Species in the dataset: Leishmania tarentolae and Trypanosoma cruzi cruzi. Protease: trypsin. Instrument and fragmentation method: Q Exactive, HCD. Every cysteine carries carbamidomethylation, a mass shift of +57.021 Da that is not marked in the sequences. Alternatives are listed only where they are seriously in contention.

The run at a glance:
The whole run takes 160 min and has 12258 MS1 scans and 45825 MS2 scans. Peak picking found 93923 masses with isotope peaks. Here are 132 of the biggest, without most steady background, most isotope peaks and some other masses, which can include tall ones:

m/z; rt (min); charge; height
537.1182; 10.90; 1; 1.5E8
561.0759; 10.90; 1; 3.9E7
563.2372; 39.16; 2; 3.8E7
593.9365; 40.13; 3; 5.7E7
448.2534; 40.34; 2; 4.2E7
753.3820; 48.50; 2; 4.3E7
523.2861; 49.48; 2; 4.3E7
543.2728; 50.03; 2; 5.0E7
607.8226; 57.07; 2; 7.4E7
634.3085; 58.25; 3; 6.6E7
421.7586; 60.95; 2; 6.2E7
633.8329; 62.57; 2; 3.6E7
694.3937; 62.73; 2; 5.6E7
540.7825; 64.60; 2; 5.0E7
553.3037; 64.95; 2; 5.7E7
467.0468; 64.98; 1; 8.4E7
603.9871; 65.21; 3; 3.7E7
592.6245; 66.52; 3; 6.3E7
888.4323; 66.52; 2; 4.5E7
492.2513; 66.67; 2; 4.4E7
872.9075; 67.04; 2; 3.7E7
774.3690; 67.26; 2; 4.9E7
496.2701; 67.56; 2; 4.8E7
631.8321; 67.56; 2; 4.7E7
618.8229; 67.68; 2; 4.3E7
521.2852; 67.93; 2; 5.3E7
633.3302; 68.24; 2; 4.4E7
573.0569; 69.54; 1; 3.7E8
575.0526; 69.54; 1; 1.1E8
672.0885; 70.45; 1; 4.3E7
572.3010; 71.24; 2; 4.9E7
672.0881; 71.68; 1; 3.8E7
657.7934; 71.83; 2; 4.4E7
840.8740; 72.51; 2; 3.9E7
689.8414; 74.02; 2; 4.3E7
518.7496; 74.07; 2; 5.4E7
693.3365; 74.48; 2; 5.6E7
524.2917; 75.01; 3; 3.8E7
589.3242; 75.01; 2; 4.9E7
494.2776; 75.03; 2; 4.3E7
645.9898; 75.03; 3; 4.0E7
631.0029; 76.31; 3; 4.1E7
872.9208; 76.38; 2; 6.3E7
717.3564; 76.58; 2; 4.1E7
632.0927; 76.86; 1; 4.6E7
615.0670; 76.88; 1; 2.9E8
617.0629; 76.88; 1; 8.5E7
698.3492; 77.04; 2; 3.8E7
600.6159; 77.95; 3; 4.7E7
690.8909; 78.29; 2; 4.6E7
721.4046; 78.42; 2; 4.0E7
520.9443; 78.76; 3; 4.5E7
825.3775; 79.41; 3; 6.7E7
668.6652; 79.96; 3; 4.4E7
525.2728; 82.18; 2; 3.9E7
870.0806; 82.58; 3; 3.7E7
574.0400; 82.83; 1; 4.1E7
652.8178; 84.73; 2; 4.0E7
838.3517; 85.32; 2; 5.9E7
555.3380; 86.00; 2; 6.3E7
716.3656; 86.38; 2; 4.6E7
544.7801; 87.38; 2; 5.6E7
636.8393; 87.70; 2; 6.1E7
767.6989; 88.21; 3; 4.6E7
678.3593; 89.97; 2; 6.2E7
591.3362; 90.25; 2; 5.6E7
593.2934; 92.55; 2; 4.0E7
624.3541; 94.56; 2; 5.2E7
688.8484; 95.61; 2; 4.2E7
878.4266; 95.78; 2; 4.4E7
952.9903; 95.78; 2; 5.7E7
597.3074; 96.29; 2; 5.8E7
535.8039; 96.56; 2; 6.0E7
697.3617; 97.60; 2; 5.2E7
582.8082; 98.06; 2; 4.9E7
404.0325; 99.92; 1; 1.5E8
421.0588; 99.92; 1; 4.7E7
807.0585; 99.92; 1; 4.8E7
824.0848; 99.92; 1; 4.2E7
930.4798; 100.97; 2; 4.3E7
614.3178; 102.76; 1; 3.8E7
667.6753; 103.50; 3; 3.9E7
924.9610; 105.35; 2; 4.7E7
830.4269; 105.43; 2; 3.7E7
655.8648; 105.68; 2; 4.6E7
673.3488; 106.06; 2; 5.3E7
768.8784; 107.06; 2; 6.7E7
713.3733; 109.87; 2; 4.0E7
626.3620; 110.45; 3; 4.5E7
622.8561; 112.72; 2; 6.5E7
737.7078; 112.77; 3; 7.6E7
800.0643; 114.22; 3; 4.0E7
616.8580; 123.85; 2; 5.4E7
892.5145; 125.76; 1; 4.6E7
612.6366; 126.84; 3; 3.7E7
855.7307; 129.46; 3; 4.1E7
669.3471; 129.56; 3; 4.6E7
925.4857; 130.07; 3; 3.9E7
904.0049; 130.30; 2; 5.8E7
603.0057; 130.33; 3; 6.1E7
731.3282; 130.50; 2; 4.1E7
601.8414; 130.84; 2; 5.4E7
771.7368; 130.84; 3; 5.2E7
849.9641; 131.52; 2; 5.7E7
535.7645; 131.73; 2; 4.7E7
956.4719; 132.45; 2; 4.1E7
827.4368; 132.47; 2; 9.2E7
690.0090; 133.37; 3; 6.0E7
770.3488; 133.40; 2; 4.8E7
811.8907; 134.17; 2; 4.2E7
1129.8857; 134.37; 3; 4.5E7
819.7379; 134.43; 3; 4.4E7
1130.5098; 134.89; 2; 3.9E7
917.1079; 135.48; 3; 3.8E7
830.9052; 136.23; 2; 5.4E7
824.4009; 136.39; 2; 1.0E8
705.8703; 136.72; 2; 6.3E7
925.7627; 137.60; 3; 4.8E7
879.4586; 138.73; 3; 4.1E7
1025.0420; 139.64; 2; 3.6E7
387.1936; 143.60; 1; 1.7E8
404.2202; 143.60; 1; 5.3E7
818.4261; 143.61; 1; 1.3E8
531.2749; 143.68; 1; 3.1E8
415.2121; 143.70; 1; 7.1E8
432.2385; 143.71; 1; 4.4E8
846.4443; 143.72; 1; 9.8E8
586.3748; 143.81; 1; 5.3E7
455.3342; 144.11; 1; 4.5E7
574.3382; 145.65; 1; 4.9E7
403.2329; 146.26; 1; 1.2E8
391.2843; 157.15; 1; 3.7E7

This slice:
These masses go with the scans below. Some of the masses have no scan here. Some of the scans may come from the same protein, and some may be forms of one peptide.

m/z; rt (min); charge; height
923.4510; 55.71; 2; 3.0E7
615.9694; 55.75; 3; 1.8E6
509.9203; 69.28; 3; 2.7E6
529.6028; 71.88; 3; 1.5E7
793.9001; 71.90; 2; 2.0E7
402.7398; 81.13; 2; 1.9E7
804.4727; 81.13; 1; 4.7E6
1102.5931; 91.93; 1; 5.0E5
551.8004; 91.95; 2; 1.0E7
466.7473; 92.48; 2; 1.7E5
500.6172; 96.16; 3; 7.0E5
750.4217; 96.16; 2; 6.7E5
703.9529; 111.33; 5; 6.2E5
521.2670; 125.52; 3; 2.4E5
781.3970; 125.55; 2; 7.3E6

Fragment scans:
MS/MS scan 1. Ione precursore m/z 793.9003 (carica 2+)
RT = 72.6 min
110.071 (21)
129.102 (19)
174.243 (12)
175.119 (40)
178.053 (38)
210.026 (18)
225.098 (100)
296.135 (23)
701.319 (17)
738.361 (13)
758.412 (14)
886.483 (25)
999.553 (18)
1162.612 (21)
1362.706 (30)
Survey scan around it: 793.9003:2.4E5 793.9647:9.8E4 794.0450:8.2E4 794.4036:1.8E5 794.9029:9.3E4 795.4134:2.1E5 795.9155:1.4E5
Peak labels: 175.12: y1 +R, 758.41: y6, 886.48: y7 +Q, 999.55: y8 +I, 1162.61: y9 +Y, 1362.71: y11 +AE, 225.10: b2 +SH, 296.14: b3 +A, 701.32: b6 +EYI, 110.07: imm. H
Peptide: SHAEYIQQDVLQR (0.99)
From: Uncharacterized protein (LtaPh_1612200, A0A640KCQ4)

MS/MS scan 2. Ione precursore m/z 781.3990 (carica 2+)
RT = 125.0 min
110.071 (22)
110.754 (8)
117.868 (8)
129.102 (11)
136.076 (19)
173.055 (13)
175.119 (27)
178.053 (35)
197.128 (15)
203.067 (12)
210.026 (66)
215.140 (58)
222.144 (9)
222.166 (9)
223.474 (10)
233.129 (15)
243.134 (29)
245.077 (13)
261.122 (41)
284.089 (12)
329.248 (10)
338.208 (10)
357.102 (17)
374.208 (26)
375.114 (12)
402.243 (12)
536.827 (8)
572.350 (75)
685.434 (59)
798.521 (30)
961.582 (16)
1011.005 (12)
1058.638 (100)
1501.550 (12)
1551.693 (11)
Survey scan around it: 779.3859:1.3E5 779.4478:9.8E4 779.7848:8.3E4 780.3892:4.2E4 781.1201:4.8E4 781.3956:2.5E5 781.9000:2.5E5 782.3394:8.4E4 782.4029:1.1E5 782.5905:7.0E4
Peak labels: 175.12: y1 +R, 402.24: y3 +VQ, 572.35: y5 +GL, 685.43: y6 +I, 798.52: y7 +I, 961.58: y8 +Y, 1058.64: y9 +P, 173.06: b2 +GD, 375.11: b4 +SD, 357.10: b4-H2O, 203.07: int. DS, 233.13: int. PY-CO, 245.08: int. DE, 261.12: int. PY, 374.21: int. PYI, 136.08: imm. Y
Peptide: GDSDEPYIIGLVQR (0.99)
From: Uncharacterized protein (LtaPh_1612200, A0A640KCQ4)

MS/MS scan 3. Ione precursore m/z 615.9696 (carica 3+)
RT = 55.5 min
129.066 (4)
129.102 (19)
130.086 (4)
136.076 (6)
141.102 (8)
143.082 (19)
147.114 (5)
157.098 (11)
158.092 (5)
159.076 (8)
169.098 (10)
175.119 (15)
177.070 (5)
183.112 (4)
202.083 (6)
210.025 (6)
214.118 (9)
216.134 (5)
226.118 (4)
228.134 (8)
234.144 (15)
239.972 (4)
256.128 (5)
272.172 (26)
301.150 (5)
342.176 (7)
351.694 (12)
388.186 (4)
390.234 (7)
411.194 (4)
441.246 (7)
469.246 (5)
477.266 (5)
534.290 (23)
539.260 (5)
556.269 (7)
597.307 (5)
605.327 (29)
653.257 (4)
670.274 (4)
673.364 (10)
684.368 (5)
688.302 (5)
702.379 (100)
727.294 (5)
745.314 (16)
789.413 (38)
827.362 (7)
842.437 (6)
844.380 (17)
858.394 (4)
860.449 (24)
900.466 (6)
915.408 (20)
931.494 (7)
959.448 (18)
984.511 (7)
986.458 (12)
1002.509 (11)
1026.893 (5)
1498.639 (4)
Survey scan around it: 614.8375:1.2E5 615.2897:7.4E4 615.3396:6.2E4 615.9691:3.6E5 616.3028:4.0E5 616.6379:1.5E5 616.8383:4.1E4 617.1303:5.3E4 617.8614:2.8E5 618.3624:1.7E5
Peak labels: 147.11: y1 +K, 234.14: y2 +S, 390.23: y4 +GV, 477.27: y5 +S, 534.29: y6 +G, 605.33: y7 +A, 702.38: y8 +P, 351.69: y8++, 789.41: y9 +S, 860.45: y10 +A, 931.49: y11 +A, 1002.51: y12 +A, 129.07: b2 +AG, 228.13: b3 +V, 342.18: b4 +N, 688.30: b8, 745.31: b9 +G, 844.38: b10 +V, 915.41: b11 +A, 986.46: b12 +A, 129.10: y1-H2O, 130.09: y1-NH3, 216.13: y2-H2O, 684.37: y8-H2O, 842.44: y10-H2O, 984.51: y12-H2O, 411.19: b5-H2O, 670.27: b8-H2O, 727.29: b9-H2O, 827.36: b10-NH3, 141.10: int. PA-CO, 143.08: int. AA, 157.10: int. GV, 159.08: int. AS, 169.10: int. PA, 202.08: int. NS, 214.12: int. VN, 226.12: int. PAG, 256.13: int. ASP, 301.15: int. VNS
Peptide: AGVNSGSDGVAAASPAGSGVSK (0.99)
From: Uncharacterized protein (LtaPh_1612200, A0A640KCQ4)

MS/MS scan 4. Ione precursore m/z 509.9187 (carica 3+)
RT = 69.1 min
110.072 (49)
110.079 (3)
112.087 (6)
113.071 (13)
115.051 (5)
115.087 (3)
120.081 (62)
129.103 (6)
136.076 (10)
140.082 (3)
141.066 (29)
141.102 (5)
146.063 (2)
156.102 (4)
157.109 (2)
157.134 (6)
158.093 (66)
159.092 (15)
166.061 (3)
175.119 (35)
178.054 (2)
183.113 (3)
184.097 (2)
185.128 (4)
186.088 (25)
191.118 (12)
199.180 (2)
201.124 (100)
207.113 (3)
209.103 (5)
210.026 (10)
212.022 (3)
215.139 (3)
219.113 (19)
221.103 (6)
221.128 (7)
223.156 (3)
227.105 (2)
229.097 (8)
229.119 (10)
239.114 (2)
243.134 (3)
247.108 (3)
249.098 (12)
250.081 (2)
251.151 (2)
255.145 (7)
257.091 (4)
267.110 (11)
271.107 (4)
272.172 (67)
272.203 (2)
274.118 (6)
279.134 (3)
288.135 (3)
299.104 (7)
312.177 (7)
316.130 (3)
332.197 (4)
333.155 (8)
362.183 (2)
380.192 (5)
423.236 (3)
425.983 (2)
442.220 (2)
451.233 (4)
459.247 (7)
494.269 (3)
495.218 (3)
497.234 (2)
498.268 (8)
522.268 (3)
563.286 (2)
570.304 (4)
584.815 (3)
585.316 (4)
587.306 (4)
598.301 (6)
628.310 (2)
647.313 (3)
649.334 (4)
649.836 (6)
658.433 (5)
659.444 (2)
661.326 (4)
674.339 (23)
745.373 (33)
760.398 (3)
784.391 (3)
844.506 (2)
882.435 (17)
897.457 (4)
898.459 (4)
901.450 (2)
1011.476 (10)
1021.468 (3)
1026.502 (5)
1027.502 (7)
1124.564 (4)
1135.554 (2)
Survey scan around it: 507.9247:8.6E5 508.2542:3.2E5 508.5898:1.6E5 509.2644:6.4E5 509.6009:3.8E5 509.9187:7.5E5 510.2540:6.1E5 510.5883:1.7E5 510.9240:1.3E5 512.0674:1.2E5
Peak labels: 175.12: y1 +R, 312.18: y2 +H, 459.25: y3 +F, 587.31: y4 +Q, 674.34: y5 +S, 745.37: y6 +A, 882.44: y7 +H, 1011.48: y8 +E, 1124.56: y9 +L, 598.30: y10++ +A, 186.09: b2 +NA, 333.16: b3 +F, 157.11: y1-H2O, 442.22: y3-NH3, 497.23: y8-H2O++, 316.13: b3-NH3, 628.31: b6-H2O, 158.09: a2, 332.20: int. FAL, 362.18: int. LEH-H2O, 380.19: int. LEH, 451.23: int. ALEH, 110.07: imm. H, 112.09: imm. R-NH3, 120.08: imm. F
Peptide: NAFALEHASQFHR (0.99)
From: Uncharacterized protein (LtaPh_1612200, A0A640KCQ4)

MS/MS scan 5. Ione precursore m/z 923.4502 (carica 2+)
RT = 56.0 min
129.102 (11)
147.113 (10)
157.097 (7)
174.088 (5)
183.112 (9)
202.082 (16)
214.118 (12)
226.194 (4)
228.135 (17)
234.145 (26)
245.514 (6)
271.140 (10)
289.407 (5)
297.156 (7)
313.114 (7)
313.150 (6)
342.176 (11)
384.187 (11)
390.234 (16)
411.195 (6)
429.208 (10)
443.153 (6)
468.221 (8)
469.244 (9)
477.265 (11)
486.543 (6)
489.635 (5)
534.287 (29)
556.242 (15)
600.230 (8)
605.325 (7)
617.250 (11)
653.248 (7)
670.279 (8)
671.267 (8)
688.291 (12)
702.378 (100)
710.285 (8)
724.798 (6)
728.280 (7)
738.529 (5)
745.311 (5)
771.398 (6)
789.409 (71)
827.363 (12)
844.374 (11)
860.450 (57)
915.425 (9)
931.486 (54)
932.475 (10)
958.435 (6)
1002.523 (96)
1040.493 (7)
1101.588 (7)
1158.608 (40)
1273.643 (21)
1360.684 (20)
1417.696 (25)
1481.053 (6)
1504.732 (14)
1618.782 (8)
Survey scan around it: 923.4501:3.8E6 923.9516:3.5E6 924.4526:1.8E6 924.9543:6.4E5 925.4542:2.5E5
Same neutral mass as scan 3, at another charge. Shared peaks include that scan's y5, y6, y7, y8, y9, y10, y11 and y12.
Peak labels: 147.11: y1 +K, 234.15: y2 +S, 390.23: y4 +GV, 477.27: y5 +S, 534.29: y6 +G, 605.33: y7 +A, 702.38: y8 +P, 789.41: y9 +S, 860.45: y10 +A, 931.49: y11 +A, 1002.52: y12 +A, 1101.59: y13 +V, 1158.61: y14 +G, 1273.64: y15 +D, 1360.68: y16 +S, 1417.70: y17 +G, 1504.73: y18 +S, 1618.78: y19 +N, 228.14: b3 +AGV, 342.18: b4 +N, 429.21: b5 +S, 688.29: b8 +GSD, 745.31: b9 +G, 844.37: b10 +V, 915.43: b11 +A, 129.10: y1-H2O, 771.40: y9-H2O, 411.20: b5-H2O, 468.22: b6-H2O, 556.24: b7-NH3, 670.28: b8-H2O, 671.27: b8-NH3, 728.28: b9-NH3, 827.36: b10-NH3, 157.10: int. GV, 174.09: int. NS-CO, 202.08: int. NS, 214.12: int. VN, 271.14: int. GVN, 313.15: int. SPAG, 469.24: int. PAGSGV
Peptide: AGVNSGSDGVAAASPAGSGVSK (0.99)
From: Uncharacterized protein (LtaPh_1612200, A0A640KCQ4)

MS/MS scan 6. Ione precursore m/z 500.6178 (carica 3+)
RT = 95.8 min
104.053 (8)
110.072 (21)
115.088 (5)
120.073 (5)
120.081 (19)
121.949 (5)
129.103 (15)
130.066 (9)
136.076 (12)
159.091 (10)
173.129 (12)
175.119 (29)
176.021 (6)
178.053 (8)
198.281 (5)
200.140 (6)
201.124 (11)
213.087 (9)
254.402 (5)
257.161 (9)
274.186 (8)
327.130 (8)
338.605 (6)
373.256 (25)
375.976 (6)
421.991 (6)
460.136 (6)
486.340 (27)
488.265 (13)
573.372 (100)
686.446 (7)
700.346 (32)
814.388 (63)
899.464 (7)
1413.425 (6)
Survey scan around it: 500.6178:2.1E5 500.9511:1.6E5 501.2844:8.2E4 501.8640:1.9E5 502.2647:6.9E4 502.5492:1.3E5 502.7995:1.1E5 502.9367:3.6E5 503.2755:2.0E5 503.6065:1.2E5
Peak labels: 175.12: y1 +R, 274.19: y2 +V, 373.26: y3 +V, 486.34: y4 +L, 573.37: y5 +S, 488.27: b4, 700.35: b6 +PD, 814.39: b7 +N, 257.16: y2-NH3, 173.13: int. VT-CO, 201.12: int. VT, 213.09: int. PD, 327.13: int. PDN, 104.05: imm. M
Peptide: MRVTPDNISLVVR (0.99)
From: Uncharacterized protein (LtaPh_1612200, A0A640KCQ4)

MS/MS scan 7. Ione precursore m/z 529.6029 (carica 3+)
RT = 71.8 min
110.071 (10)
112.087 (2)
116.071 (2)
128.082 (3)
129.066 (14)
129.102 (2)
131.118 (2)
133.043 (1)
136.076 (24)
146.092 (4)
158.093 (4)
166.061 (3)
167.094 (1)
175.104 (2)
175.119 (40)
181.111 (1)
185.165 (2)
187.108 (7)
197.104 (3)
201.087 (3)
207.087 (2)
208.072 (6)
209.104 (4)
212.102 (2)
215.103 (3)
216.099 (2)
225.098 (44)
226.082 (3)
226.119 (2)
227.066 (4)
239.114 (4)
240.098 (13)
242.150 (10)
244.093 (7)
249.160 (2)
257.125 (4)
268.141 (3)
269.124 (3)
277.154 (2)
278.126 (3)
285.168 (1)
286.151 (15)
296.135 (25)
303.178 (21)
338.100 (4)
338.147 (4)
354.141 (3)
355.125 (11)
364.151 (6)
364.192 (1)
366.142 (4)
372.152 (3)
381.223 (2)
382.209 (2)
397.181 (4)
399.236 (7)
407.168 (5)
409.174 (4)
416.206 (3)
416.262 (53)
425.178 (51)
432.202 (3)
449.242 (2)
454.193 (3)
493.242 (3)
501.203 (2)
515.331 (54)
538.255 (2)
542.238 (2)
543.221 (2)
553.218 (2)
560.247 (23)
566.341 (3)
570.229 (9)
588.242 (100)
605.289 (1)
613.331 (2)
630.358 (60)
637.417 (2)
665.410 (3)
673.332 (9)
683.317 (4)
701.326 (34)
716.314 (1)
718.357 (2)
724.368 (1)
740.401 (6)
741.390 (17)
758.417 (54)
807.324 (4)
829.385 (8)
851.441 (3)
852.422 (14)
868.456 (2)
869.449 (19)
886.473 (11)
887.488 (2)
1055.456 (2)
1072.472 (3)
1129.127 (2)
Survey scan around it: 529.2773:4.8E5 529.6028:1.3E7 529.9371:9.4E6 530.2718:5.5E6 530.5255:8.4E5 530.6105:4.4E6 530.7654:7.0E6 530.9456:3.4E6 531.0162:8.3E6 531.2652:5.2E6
Same neutral mass as scan 1, at another charge. The peaks in common include that scan's b2, b3, b6, y1, y6 and y7.
Peak labels: 175.12: y1 +R, 303.18: y2 +Q, 416.26: y3 +L, 515.33: y4 +V, 630.36: y5 +D, 758.42: y6 +Q, 886.47: y7 +Q, 225.10: b2 +SH, 296.14: b3 +A, 425.18: b4 +E, 588.24: b5 +Y, 701.33: b6 +I, 829.39: b7 +Q, 1072.47: b9 +QD, 158.09: y1-NH3, 286.15: y2-NH3, 399.24: y3-NH3, 613.33: y5-NH3, 740.40: y6-H2O, 741.39: y6-NH3, 868.46: y7-H2O, 869.45: y7-NH3, 207.09: b2-H2O, 278.13: b3-H2O, 407.17: b4-H2O, 570.23: b5-H2O, 683.32: b6-H2O, 197.10: a2, 268.14: a3, 397.18: a4, 560.25: a5, 673.33: a6, 187.11: int. DV-CO, 201.09: int. AE, 209.10: int. HA, 215.10: int. DV, 216.10: int. QD-CO, 242.15: int. IQ, 244.09: int. QD, 249.16: int. YI-CO, 257.13: int. QQ, 277.15: int. YI, 338.15: int. HAE, 364.15: int. AEY, 372.15: int. QQD, 110.07: imm. H, 112.09: imm. R-NH3, 136.08: imm. Y
Peptide: SHAEYIQQDVLQR (0.99)
From: Uncharacterized protein (LtaPh_1612200, A0A640KCQ4)
Likely also present: RQPLAVLSCQPCR, 3+, precursor 528.94. Ions: 285.17: b2, 432.20: y3, 566.34: b5, 665.41: b6, 807.32: y6

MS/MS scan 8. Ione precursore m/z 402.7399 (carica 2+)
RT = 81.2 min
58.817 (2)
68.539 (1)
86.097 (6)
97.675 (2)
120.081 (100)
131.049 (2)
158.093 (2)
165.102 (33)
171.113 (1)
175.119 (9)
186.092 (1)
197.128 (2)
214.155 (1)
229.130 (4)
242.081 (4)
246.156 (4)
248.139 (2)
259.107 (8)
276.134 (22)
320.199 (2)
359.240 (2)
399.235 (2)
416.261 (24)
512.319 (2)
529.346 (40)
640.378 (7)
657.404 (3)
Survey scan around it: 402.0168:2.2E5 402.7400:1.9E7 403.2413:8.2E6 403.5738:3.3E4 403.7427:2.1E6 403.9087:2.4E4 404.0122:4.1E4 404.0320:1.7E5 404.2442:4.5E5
Peak labels: 175.12: y1 +R, 246.16: y2 +A, 359.24: y3 +L, 416.26: y4 +G, 529.35: y5 +I, 657.40: y6 +Q, 276.13: b2 +FQ, 158.09: y1-NH3, 229.13: y2-NH3, 399.24: y4-NH3, 512.32: y5-NH3, 640.38: y6-NH3, 259.11: b2-NH3, 248.14: a2, 171.11: int. IG, 86.10: imm. L/I, 120.08: imm. F
Peptide: FQIGLAR (0.99)
From: Uncharacterized protein (LtaPh_1612200, A0A640KCQ4)

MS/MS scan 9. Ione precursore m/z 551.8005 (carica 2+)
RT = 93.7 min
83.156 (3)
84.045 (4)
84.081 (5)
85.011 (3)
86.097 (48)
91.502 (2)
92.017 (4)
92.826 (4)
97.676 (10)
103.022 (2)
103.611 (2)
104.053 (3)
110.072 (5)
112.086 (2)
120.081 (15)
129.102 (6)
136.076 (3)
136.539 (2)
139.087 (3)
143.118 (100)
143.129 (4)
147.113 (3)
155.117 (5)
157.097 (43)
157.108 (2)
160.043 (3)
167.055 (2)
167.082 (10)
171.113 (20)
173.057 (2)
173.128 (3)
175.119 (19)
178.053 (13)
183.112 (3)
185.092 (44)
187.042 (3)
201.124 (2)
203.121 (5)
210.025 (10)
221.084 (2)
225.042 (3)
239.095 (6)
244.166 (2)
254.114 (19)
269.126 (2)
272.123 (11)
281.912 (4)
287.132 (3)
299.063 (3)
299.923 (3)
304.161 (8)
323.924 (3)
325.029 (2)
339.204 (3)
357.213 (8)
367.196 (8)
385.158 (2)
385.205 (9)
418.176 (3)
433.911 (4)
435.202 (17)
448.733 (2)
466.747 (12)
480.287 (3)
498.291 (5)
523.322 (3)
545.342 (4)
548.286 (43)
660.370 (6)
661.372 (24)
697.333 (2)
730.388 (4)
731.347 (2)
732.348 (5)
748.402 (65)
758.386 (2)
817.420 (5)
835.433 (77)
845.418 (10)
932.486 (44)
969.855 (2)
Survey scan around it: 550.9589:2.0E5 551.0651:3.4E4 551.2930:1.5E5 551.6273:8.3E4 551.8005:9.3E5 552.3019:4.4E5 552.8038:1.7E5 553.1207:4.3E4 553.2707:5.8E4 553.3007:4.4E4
Peak labels: 175.12: y1 +R, 304.16: y2 +E, 435.20: y3 +M, 548.29: y4 +I, 661.37: y5 +I, 748.40: y6 +S, 835.43: y7 +S, 932.49: y8 +P, 466.75: y8++, 171.11: b2 +GI, 157.11: y1-H2O, 287.13: y2-NH3, 418.18: y3-NH3, 730.39: y6-H2O, 817.42: y7-H2O, 143.12: a2, 157.10: int. PS-CO, 167.08: int. PS-H2O, 173.13: int. SI-CO, 183.11: int. SI-H2O, 185.09: int. PS, 201.12: int. SI, 254.11: int. PSS-H2O, 272.12: int. PSS, 385.21: int. IPSS, 498.29: int. PSSII, 84.05: imm. E-H2O, 86.10: imm. L/I, 104.05: imm. M, 112.09: imm. R-NH3
Peptide: GIPSSIIMER (0.99)
From: Uncharacterized protein (LtaPh_1612200, A0A640KCQ4)

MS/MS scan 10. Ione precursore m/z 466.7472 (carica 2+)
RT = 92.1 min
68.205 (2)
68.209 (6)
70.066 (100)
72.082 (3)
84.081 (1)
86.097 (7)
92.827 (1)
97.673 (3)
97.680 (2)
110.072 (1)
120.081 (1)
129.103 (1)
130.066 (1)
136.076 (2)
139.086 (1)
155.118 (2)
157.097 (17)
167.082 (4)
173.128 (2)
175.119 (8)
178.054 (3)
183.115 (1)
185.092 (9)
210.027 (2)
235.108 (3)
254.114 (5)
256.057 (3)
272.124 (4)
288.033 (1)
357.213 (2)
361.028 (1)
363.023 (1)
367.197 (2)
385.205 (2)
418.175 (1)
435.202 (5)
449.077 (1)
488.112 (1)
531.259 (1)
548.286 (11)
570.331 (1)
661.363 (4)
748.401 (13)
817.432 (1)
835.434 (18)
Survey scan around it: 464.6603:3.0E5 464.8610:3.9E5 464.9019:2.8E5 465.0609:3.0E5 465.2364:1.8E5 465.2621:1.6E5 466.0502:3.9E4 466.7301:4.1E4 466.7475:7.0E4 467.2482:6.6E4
Relative to scan 9, this peptide measures about 170.11 Da lighter. Recurring here: scan 9's y1, y3, y4, y5, y6 and y7.
Peak labels: 175.12: y1 +R, 435.20: y3 +ME, 548.29: y4 +I, 661.36: y5 +I, 748.40: y6 +S, 835.43: y7 +S, 185.09: b2 +PS, 272.12: b3 +S, 385.21: b4 +I, 418.18: y3-NH3, 531.26: y4-NH3, 167.08: b2-H2O, 254.11: b3-H2O, 367.20: b4-H2O, 157.10: a2, 357.21: a4, 70.07: imm. P, 86.10: imm. L/I
Peptide: PSSIIMER (0.99)
From: Uncharacterized protein (LtaPh_1612200, A0A640KCQ4)

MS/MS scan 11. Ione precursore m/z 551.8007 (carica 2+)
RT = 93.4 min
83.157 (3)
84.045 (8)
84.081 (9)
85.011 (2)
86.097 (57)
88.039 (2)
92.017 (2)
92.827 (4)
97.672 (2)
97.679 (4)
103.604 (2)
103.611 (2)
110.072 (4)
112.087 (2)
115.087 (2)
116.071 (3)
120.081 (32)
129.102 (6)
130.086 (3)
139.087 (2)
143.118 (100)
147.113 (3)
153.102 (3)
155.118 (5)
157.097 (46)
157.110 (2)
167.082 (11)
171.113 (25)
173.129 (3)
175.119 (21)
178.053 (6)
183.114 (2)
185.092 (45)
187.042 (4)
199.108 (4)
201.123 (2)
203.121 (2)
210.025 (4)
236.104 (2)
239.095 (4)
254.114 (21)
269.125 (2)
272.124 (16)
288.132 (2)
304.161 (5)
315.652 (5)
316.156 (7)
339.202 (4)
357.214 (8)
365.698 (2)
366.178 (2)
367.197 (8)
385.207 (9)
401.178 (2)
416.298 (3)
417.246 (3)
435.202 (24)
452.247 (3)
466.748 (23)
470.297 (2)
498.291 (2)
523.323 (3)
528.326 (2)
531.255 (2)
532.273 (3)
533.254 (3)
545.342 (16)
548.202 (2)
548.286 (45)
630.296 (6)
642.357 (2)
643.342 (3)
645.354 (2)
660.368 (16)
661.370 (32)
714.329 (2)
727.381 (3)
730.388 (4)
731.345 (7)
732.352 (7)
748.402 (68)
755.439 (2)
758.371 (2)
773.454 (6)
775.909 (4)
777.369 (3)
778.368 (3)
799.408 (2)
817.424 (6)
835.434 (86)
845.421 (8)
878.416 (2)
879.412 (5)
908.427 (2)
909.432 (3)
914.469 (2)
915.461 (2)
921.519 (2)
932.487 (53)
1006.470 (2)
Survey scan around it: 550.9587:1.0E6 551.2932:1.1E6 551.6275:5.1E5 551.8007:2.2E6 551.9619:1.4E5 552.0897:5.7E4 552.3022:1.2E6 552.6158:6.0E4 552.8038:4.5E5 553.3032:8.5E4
The same precursor as scan 9 and at about the same time. The peaks in common include that scan's y2, y3, y4, y5, y6, y7, y8 and y8++.
Peak labels: 175.12: y1 +R, 304.16: y2 +E, 435.20: y3 +M, 548.29: y4 +I, 661.37: y5 +I, 748.40: y6 +S, 835.43: y7 +S, 932.49: y8 +P, 466.75: y8++, 171.11: b2 +GI, 157.11: y1-H2O, 531.26: y4-NH3, 730.39: y6-H2O, 365.70: y6-H2O++, 817.42: y7-H2O, 914.47: y8-H2O, 915.46: y8-NH3, 153.10: b2-H2O, 143.12: a2, 157.10: int. PS-CO, 167.08: int. PS-H2O, 173.13: int. SI-CO, 183.11: int. SI-H2O, 185.09: int. PS, 201.12: int. SI, 254.11: int. PSS-H2O, 272.12: int. PSS, 385.21: int. IPSS, 498.29: int. PSSII, 84.05: imm. E-H2O, 86.10: imm. L/I, 112.09: imm. R-NH3
Peptide: GIPSSIIMER (0.99)
From: Uncharacterized protein (LtaPh_1612200, A0A640KCQ4)

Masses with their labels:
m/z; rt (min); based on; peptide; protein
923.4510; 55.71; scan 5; AGVNSGSDGVAAASPAGSGVSK; Uncharacterized protein (A0A640KCQ4)
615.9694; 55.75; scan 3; AGVNSGSDGVAAASPAGSGVSK; Uncharacterized protein (A0A640KCQ4)
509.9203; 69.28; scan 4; NAFALEHASQFHR; Uncharacterized protein (A0A640KCQ4)
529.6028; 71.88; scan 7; SHAEYIQQDVLQR; Uncharacterized protein (A0A640KCQ4)
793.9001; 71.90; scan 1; SHAEYIQQDVLQR; Uncharacterized protein (A0A640KCQ4)
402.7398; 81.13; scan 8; FQIGLAR; Uncharacterized protein (A0A640KCQ4)
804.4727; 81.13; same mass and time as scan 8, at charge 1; FQIGLAR; Uncharacterized protein (A0A640KCQ4)
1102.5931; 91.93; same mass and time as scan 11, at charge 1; GIPSSIIMER; Uncharacterized protein (A0A640KCQ4)
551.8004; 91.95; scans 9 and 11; GIPSSIIMER; Uncharacterized protein (A0A640KCQ4)
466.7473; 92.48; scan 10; PSSIIMER; Uncharacterized protein (A0A640KCQ4)
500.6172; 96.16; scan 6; MRVTPDNISLVVR; Uncharacterized protein (A0A640KCQ4)
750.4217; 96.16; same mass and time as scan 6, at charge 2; MRVTPDNISLVVR; Uncharacterized protein (A0A640KCQ4)
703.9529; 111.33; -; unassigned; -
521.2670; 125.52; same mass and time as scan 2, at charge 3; GDSDEPYIIGLVQR; Uncharacterized protein (A0A640KCQ4)
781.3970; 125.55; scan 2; GDSDEPYIIGLVQR; Uncharacterized protein (A0A640KCQ4)

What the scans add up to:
- Scans 1, 2, 3, 4, 5, 6, 7, 8, 9, 10 and 11: 8 peptides of Uncharacterized protein (LtaPh_1612200, A0A640KCQ4). These scans cover residues 1168-1236, 1241-1250 and 1281-1293 of its 1813 residues.